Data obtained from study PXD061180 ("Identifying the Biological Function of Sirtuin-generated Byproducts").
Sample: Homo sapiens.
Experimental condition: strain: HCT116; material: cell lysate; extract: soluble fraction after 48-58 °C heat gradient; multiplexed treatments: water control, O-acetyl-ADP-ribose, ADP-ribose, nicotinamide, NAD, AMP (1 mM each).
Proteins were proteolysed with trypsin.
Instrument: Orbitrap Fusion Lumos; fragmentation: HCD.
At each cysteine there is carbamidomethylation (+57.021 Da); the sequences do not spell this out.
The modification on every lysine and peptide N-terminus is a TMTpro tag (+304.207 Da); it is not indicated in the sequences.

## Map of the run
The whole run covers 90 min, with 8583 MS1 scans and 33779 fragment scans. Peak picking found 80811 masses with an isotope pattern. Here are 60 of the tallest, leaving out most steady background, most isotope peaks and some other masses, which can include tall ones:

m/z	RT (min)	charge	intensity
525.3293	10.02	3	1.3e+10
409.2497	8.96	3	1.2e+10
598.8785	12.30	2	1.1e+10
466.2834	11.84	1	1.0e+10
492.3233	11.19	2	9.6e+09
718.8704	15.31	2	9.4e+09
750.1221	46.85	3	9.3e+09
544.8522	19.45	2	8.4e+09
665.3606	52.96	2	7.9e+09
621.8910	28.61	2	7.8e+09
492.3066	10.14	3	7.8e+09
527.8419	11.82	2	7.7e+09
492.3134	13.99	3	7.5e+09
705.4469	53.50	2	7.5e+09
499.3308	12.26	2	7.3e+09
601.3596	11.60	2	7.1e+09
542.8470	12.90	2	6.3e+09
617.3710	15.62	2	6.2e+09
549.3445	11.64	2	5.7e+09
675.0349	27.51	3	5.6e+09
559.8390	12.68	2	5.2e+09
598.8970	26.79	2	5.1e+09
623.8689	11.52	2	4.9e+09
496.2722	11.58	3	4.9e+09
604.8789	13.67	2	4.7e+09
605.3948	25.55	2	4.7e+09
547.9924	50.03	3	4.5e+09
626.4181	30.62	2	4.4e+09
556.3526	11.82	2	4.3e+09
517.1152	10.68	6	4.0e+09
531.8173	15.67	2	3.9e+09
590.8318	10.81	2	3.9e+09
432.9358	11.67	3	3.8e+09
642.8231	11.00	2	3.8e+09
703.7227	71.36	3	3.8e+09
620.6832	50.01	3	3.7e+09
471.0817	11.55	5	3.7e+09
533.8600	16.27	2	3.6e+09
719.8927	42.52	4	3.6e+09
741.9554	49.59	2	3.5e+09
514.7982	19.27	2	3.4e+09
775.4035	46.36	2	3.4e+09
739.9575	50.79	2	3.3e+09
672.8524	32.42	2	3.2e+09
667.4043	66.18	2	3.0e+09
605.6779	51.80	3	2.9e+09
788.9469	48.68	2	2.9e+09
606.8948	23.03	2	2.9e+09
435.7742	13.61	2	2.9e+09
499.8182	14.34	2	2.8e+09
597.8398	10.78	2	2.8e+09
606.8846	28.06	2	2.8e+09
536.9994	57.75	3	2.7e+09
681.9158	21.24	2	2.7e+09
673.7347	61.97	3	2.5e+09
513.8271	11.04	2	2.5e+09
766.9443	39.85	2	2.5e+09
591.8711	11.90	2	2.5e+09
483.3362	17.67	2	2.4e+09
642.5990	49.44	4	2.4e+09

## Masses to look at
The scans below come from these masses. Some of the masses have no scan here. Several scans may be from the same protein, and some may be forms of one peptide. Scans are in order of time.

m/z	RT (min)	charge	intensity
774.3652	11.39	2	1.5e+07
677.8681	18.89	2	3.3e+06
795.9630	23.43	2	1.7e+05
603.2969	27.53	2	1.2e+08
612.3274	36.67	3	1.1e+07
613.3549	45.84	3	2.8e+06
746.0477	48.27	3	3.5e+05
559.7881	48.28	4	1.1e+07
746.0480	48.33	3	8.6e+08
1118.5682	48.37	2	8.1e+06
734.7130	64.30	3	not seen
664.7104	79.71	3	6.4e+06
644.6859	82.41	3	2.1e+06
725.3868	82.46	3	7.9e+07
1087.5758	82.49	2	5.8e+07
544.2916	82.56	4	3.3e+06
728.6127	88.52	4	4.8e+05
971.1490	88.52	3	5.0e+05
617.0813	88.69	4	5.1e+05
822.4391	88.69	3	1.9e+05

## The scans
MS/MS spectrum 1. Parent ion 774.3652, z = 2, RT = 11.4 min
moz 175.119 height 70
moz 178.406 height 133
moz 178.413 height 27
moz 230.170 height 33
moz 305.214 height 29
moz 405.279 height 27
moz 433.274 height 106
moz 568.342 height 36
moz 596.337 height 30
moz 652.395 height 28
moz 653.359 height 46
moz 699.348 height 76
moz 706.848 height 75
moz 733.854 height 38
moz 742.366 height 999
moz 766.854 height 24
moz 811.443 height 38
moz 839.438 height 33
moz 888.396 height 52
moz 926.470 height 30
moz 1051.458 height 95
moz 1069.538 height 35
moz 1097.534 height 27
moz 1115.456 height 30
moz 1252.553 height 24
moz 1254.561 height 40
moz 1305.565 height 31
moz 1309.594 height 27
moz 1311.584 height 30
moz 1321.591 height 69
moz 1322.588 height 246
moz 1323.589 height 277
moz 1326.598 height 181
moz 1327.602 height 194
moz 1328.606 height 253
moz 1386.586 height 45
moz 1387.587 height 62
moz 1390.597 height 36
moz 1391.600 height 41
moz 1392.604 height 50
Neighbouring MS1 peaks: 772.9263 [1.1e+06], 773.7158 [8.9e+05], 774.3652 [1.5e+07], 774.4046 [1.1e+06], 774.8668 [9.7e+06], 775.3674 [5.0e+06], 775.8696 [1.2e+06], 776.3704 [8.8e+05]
Ranking: {"QYGWSGNM(ox)ER": "90%"}
Protein: Endoplasmin (HSP90B1, P14625) (or a close relative)
Ions assigned: 175.119 (y1), 1115.456 (y9), 433.274 (b1), 596.337 (b2), 653.359 (b3), 839.438 (b4), 926.470 (b5), 1097.534 (b7), 888.396 (y8-CH4SO), 1051.458 (y9-CH4SO), 405.279 (a1), 568.342 (a2), 811.443 (a4), 1069.538 (a7), 742.366 (precursor-CH4SO^2+), 305.214 (cleaved tag)

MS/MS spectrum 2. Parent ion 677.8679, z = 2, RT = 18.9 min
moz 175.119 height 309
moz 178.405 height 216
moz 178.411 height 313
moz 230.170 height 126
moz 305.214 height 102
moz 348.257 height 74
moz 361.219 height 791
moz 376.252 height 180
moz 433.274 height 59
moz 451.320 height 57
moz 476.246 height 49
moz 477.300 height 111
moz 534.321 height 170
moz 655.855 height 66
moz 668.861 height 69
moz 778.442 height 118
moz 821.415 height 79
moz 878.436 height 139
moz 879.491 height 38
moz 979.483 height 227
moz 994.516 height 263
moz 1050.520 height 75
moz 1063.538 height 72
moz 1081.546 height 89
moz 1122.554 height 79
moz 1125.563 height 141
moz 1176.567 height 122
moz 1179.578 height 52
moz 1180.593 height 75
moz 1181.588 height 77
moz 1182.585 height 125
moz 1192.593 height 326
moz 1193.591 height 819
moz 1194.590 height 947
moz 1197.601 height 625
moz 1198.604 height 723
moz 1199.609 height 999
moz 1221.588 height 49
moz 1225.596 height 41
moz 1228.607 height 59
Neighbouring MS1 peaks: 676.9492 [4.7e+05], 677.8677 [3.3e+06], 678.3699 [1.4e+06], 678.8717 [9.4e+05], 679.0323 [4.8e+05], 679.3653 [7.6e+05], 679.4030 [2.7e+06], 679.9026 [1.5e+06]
Ranking: {"ATGPFTDSVR": "99%"}
Protein: Glycerol-3-phosphate dehydrogenase, mitochondrial (GPD2, P43304)
Ions assigned: 175.119 (y1), 361.219 (y3), 476.246 (y4), 821.415 (y7), 878.436 (y8), 979.483 (y9), 376.252 (b1), 477.300 (b2), 534.321 (b3), 778.442 (b5), 879.491 (b6), 994.516 (b7), 1081.546 (b8), 1063.538 (b8-H2O), 348.257 (a1), 668.861 (precursor-H2O^2+), 305.214 (cleaved tag)

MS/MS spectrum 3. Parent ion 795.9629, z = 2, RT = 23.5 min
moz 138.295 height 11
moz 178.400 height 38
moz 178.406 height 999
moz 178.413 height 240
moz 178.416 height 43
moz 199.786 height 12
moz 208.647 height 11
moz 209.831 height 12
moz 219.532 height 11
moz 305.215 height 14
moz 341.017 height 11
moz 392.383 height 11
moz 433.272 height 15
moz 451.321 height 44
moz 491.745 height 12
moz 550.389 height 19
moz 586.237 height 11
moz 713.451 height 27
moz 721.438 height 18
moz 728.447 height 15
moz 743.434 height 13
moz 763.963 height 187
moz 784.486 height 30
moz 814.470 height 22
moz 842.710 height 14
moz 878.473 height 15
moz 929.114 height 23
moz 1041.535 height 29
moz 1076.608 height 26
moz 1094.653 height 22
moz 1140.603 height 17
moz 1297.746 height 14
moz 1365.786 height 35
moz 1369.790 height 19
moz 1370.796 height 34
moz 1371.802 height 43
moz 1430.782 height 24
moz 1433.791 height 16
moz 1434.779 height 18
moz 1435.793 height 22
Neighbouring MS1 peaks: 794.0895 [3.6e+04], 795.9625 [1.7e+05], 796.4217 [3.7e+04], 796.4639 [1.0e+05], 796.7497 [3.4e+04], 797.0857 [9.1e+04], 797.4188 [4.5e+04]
Ranking: {"QM(ox)NLAYVK": "90%"}
Protein: Glycerol-3-phosphate dehydrogenase, mitochondrial (GPD2, P43304)
Ions assigned: 451.321 (y1), 550.389 (y2), 713.451 (y3), 784.486 (y4), 433.272 (b1), 878.473 (b5), 1041.535 (b6), 1140.603 (b7), 1094.653 (y7-CH4SO), 743.434 (b4-CH4SO), 814.470 (b5-CH4SO), 1076.608 (b7-CH4SO), 763.963 (precursor-CH4SO^2+), 305.215 (cleaved tag)

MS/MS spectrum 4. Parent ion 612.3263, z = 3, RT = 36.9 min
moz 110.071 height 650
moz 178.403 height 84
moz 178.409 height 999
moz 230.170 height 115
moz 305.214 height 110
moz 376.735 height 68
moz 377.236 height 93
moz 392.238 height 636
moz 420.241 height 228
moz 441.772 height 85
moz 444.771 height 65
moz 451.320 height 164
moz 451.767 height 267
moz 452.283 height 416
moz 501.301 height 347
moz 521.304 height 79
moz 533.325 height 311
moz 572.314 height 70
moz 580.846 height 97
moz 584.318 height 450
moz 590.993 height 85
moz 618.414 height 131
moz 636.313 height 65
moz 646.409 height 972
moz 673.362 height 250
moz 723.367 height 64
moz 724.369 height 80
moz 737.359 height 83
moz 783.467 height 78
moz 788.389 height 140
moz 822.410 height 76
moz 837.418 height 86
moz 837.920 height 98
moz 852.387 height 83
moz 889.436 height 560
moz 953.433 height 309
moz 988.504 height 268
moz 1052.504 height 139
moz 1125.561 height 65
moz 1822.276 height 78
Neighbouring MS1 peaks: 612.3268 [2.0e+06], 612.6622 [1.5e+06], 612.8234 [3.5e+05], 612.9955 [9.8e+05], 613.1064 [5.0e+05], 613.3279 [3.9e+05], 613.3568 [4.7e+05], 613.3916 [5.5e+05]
Ranking: {"N(deam)LLHVTDTGVGM(ox)TR": "99%"}
Protein: Endoplasmin (HSP90B1, P14625)
Ions assigned: 636.313 (y6), 737.359 (y7), 852.387 (y8), 953.433 (y9), 1052.504 (y10), 420.241 (b1), 533.325 (b2), 646.409 (b3), 783.467 (b4), 392.238 (b4^2+), 441.772 (b5^2+), 572.314 (y6-CH4SO), 673.362 (y7-CH4SO), 788.389 (y8-CH4SO), 889.436 (y9-CH4SO), 988.504 (y10-CH4SO), 1125.561 (y11-CH4SO), 822.410 (b13-NH3^2+), 618.414 (a3), 590.993 (precursor-CH4SO^3+), 110.071 (immonium H), 305.214 (cleaved tag)

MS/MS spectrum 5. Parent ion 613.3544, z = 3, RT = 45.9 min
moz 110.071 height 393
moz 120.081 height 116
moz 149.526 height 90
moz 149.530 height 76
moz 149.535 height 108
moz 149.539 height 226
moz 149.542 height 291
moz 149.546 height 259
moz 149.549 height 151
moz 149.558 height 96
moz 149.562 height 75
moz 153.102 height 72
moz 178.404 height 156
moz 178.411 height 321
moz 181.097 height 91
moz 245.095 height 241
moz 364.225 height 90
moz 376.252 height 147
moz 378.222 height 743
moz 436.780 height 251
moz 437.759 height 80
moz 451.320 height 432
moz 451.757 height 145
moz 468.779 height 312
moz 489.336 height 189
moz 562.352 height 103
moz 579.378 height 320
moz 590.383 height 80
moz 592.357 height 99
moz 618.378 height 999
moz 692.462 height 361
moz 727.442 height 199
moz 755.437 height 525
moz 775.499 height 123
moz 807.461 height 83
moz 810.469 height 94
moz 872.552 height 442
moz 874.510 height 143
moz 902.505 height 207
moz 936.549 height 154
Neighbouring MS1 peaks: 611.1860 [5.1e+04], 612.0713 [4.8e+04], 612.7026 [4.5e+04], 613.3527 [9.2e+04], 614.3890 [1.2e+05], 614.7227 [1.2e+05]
Ranking: {"ALEHFPM(ox)LQK": "99%"}
Protein: Glycerol-3-phosphate dehydrogenase, mitochondrial (GPD2, P43304)
Ions assigned: 451.320 (y1), 579.378 (y2), 692.462 (y3), 936.549 (y5), 468.779 (y5^2+), 376.252 (b1), 489.336 (b2), 618.378 (b3), 755.437 (b4), 378.222 (b4^2+), 902.505 (b5), 451.757 (b5^2+), 562.352 (y2-NH3), 775.499 (y4-CH4SO), 872.552 (y5-CH4SO), 436.780 (y5-CH4SO^2+), 590.383 (a3), 727.442 (a4), 874.510 (a5), 245.095 (int. PM(ox)), 110.071 (immonium H), 120.081 (immonium F)

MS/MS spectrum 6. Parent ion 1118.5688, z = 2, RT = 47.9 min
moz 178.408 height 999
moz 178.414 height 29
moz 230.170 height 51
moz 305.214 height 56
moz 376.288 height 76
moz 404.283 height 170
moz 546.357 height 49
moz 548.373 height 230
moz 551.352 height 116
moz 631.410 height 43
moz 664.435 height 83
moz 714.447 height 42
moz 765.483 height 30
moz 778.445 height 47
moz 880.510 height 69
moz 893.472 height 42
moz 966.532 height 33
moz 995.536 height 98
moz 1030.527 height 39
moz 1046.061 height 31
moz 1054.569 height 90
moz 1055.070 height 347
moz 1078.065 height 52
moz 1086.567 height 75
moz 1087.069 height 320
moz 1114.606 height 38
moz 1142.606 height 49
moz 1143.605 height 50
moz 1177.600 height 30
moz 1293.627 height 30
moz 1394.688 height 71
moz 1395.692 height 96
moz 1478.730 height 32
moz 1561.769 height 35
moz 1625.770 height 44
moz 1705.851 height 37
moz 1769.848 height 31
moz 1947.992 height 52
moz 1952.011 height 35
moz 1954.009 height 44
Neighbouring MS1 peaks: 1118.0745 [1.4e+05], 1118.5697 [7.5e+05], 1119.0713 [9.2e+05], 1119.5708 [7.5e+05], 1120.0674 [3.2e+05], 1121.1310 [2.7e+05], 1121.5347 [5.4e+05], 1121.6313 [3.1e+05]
Ranking: {"VFITDDFHDM(ox)M(ox)PK": "99%"}
Protein: Endoplasmin (HSP90B1, P14625)
Ions assigned: 548.373 (y2), 404.283 (b1), 551.352 (b2), 664.435 (b3), 765.483 (b4), 880.510 (b5), 995.536 (b6), 1142.606 (b7), 1394.688 (b9), 631.410 (y3-CH4SO), 778.445 (y4-CH4SO), 893.472 (y5-CH4SO), 1030.527 (y6-CH4SO), 1177.600 (y7-CH4SO), 376.288 (a1), 1114.606 (a7), 1086.567 (precursor-CH4SO^2+), 305.214 (cleaved tag), 1143.605 (b7 13C), 1395.692 (b9 13C)

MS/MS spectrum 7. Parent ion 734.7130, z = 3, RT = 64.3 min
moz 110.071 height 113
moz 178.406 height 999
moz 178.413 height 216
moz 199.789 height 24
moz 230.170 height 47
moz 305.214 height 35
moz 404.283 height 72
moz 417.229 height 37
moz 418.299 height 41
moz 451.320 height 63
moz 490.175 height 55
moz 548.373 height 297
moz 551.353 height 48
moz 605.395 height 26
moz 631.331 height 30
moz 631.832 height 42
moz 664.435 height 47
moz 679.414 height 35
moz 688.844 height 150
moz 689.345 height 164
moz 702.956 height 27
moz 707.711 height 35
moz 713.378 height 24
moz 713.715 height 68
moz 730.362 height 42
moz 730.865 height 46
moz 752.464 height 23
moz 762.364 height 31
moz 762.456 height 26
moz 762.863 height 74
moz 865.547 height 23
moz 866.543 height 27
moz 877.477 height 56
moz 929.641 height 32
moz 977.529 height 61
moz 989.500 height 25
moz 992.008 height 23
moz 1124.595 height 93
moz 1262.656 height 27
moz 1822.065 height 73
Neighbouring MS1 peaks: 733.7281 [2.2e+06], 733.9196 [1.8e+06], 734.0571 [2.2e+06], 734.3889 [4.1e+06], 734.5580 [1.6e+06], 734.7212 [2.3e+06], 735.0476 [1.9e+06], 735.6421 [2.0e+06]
Ranking: {"VFIT(-h2o)DDFHDM(ox)MPK": "35%", "VFITD(-h2o)DFHDM(ox)MPK": "25%", "VFITDD(-h2o)FHDM(ox)MPK": "25%"}
Protein: Endoplasmin (HSP90B1, P14625)
Ions assigned for the first candidate: 451.320 (y1), 548.373 (y2), 679.414 (y3), 404.283 (b1), 551.353 (b2), 664.435 (b3), 977.529 (b6), 1124.595 (b7), 631.331 (b8^2+), 688.844 (b9^2+), 762.364 (b10^2+), 877.477 (y5-CH4SO), 713.378 (precursor-CH4SO^3+), 110.071 (immonium H), 305.214 (cleaved tag), 631.832 (b8^2+ 13C), 689.345 (b9^2+ 13C)

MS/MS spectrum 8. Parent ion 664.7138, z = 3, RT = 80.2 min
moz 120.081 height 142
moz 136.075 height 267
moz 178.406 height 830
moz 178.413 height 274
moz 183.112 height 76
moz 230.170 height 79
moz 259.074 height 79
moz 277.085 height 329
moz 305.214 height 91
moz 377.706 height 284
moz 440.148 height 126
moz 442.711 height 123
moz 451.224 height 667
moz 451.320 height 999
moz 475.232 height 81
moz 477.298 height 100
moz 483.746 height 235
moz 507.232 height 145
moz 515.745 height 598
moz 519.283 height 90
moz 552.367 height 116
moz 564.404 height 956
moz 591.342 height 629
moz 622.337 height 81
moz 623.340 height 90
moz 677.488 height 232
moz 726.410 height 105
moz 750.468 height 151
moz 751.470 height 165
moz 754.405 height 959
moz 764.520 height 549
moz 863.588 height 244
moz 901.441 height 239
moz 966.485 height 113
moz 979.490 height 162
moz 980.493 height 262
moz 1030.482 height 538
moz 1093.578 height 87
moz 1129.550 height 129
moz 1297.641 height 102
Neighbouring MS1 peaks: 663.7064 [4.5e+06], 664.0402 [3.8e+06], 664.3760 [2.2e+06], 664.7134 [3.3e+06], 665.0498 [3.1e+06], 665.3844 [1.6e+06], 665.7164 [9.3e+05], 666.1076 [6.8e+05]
Ranking: {"TANYM(ox)EVVSLLK": "99%"}
Protein: Glycerol-3-phosphate dehydrogenase, mitochondrial (GPD2, P43304)
Ions assigned: 451.320 (y1), 564.404 (y2), 677.488 (y3), 764.520 (y4), 863.588 (y5), 477.298 (b2), 591.342 (b3), 754.405 (b4), 901.441 (b5), 1030.482 (b6), 1129.550 (b7), 966.485 (b6-CH4SO), 1297.641 (b9-H2O), 726.410 (a4), 259.074 (int. M(ox)E-H2O), 277.085 (int. M(ox)E), 440.148 (int. YM(ox)E), 136.075 (immonium Y), 305.214 (cleaved tag)

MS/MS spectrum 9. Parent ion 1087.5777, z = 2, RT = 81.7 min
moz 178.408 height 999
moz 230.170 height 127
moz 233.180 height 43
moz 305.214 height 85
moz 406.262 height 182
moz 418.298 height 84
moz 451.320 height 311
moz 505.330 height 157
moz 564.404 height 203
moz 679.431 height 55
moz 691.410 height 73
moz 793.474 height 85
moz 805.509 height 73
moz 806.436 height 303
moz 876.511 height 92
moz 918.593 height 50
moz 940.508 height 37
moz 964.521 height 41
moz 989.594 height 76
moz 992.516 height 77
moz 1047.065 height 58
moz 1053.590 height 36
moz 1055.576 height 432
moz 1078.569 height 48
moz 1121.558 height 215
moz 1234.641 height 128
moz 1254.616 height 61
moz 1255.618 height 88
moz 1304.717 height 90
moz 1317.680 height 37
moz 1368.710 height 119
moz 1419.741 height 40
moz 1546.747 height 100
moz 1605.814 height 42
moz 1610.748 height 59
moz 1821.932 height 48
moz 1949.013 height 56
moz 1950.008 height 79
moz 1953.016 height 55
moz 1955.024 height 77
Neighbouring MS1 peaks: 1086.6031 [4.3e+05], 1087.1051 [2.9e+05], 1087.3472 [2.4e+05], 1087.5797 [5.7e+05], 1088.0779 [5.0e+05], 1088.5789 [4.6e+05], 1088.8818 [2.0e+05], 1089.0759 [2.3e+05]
Ranking: {"TVWDWELM(ox)NDIK": "99%"}
Protein: Endoplasmin (HSP90B1, P14625)
Ions assigned: 451.320 (y1), 564.404 (y2), 679.431 (y3), 793.474 (y4), 940.508 (y5), 1053.590 (y6), 1368.710 (y8), 406.262 (b1), 505.330 (b2), 691.410 (b3), 806.436 (b4), 992.516 (b5), 1121.558 (b6), 1234.641 (b7), 1610.748 (b10), 876.511 (y5-CH4SO), 989.594 (y6-CH4SO), 1304.717 (y8-CH4SO), 1419.741 (y9-CH4SO), 1605.814 (y10-CH4SO), 1317.680 (b8-CH4SO), 1546.747 (b10-CH4SO), 964.521 (a5), 1055.576 (precursor-CH4SO^2+), 1078.569 (precursor-H2O^2+), 305.214 (cleaved tag)

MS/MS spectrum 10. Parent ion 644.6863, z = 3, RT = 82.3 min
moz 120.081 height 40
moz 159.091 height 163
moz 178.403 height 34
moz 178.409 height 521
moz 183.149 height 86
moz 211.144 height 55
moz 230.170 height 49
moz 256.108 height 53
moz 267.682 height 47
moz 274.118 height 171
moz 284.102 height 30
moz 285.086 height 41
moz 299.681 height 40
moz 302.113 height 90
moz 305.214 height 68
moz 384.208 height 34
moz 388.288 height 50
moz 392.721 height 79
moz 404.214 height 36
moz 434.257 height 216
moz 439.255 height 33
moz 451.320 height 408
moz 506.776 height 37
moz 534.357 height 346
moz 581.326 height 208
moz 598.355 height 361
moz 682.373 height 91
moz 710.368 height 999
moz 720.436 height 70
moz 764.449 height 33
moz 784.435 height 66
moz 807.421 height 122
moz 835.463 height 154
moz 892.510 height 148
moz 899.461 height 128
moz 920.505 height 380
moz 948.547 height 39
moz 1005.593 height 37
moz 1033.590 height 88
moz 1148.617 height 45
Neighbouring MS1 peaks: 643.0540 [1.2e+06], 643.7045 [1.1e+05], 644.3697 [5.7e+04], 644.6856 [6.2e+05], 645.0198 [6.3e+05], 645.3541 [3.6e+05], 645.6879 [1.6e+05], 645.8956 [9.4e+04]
Ranking: {"EFEPLLN(deam)WM(ox)K": "99%"}
Protein: Endoplasmin (HSP90B1, P14625)
Ions assigned: 451.320 (y1), 598.355 (y2), 299.681 (y2^2+), 784.435 (y3), 392.721 (y3^2+), 899.461 (y4), 506.776 (y5^2+), 434.257 (b1), 581.326 (b2), 710.368 (b3), 807.421 (b4), 920.505 (b5), 1033.590 (b6), 1148.617 (b7), 534.357 (y2-CH4SO), 267.682 (y2-CH4SO^2+), 720.436 (y3-CH4SO), 384.208 (y3-NH3^2+), 835.463 (y4-CH4SO), 948.547 (y5-CH4SO), 682.373 (a3), 892.510 (a5), 1005.593 (a6), 183.149 (int. PL-CO), 211.144 (int. PL), 274.118 (int. N(deam)W-CO), 302.113 (int. N(deam)W), 439.255 (int. PLLN(deam)), 120.081 (immonium F), 159.091 (immonium W), 305.214 (cleaved tag)

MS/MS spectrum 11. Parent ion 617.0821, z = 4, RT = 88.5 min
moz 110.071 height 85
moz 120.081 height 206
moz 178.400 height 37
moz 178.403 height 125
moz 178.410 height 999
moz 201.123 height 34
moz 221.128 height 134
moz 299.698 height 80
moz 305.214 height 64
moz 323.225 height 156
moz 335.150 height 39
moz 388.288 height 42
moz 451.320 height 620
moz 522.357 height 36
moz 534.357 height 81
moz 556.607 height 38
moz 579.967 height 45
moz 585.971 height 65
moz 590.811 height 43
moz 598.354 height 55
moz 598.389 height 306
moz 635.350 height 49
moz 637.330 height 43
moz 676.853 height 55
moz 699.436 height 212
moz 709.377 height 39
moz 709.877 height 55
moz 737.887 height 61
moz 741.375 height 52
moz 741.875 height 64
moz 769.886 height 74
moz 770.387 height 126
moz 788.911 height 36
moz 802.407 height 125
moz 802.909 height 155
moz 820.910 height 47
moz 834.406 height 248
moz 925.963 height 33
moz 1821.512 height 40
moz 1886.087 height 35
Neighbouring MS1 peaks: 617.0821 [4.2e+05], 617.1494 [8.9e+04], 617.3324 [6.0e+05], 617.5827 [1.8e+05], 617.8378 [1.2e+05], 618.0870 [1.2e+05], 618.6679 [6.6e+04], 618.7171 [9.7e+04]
Ranking: {"PM(ox)AYIHFTAEGEVTFK": "95%"}
Protein: Endoplasmin (HSP90B1, P14625)
Ions assigned: 451.320 (y1), 598.389 (y2), 299.698 (y2^2+), 699.436 (y3), 590.811 (b7^2+), 676.853 (b9^2+), 741.375 (b10^2+), 769.886 (b11^2+), 834.406 (b12^2+), 201.123 (int. VT), 110.071 (immonium H), 120.081 (immonium F), 305.214 (cleaved tag), 741.875 (b10^2+ 13C), 770.387 (b11^2+ 13C)

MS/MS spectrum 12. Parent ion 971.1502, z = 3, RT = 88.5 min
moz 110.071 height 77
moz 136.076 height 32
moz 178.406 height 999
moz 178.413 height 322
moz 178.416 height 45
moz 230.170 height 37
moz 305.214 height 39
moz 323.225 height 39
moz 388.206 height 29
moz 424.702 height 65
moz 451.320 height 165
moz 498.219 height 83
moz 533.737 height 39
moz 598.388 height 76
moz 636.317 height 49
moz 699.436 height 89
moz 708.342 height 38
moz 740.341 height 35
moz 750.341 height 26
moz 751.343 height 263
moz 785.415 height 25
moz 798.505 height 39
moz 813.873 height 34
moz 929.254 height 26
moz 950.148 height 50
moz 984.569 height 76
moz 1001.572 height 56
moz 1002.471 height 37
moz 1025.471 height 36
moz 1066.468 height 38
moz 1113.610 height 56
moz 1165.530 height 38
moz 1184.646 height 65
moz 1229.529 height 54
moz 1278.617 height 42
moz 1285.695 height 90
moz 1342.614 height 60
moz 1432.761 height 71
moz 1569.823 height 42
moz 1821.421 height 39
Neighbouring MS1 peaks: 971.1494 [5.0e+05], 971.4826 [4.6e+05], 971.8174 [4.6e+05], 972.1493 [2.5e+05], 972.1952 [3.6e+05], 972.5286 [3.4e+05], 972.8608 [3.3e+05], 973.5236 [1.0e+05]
Relative to scan 11, this peptide measures about 446.13 Da heavier. The peaks in common include that scan's y1, y2 and y3. Shifted by that mass, divided by the ion's charge: that scan's b7^2+ to 813.873 (b11^2+ here).
Ranking: {"ESDDPM(ox)AYIHFTAEGEVTFK": "99%"}
Protein: Endoplasmin (HSP90B1, P14625)
Ions assigned: 451.320 (y1), 598.388 (y2), 699.436 (y3), 798.505 (y4), 984.569 (y6), 1113.610 (y7), 1184.646 (y8), 1285.695 (y9), 1432.761 (y10), 1569.823 (y11), 785.415 (y11^2+), 636.317 (b3), 751.343 (b4), 1066.468 (b7), 1229.529 (b8), 1342.614 (b9), 740.341 (b10^2+), 813.873 (b11^2+), 1002.471 (b7-CH4SO), 1165.530 (b8-CH4SO), 1278.617 (b9-CH4SO), 110.071 (immonium H), 136.076 (immonium Y), 305.214 (cleaved tag)

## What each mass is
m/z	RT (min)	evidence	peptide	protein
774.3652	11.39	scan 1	QYGWSGNM(ox)ER	HSP90B1 (or a close relative)
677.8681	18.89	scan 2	ATGPFTDSVR	GPD2
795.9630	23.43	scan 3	QM(ox)NLAYVK	GPD2
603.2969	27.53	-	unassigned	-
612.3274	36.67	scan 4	N(deam)LLHVTDTGVGM(ox)TR	HSP90B1
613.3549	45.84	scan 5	ALEHFPM(ox)LQK	GPD2
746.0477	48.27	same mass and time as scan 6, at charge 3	VFITDDFHDM(ox)M(ox)PK	HSP90B1
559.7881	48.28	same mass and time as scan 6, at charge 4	VFITDDFHDM(ox)M(ox)PK	HSP90B1
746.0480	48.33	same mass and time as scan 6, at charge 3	VFITDDFHDM(ox)M(ox)PK	HSP90B1
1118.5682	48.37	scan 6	VFITDDFHDM(ox)M(ox)PK	HSP90B1
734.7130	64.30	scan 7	VFIT(-h2o)DDFHDM(ox)MPK (site uncertain)	HSP90B1
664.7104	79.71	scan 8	TANYM(ox)EVVSLLK	GPD2
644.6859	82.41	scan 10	EFEPLLN(deam)WM(ox)K	HSP90B1
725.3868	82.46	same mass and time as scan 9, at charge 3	TVWDWELM(ox)NDIK	HSP90B1
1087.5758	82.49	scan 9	TVWDWELM(ox)NDIK	HSP90B1
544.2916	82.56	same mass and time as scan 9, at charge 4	TVWDWELM(ox)NDIK	HSP90B1
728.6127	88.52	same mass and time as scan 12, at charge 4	ESDDPM(ox)AYIHFTAEGEVTFK	HSP90B1
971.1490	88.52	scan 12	ESDDPM(ox)AYIHFTAEGEVTFK	HSP90B1
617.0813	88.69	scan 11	PM(ox)AYIHFTAEGEVTFK	HSP90B1
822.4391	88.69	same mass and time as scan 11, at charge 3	PM(ox)AYIHFTAEGEVTFK	HSP90B1

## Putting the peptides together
- Scans 1, 4, 6, 7, 9, 10, 11 and 12: 7 peptides of Endoplasmin (HSP90B1, P14625). These scans cover residues 143-156, 329-340, 365-384, 416-428, 614-623 and 651-660 of its 803 residues. 1 of the peptides could also come from a close relative.
- Scans 2, 3, 5 and 8: 4 peptides of Glycerol-3-phosphate dehydrogenase, mitochondrial (GPD2, P43304). These scans cover residues 34-41, 200-209, 243-254 and 289-298 of its 727 residues.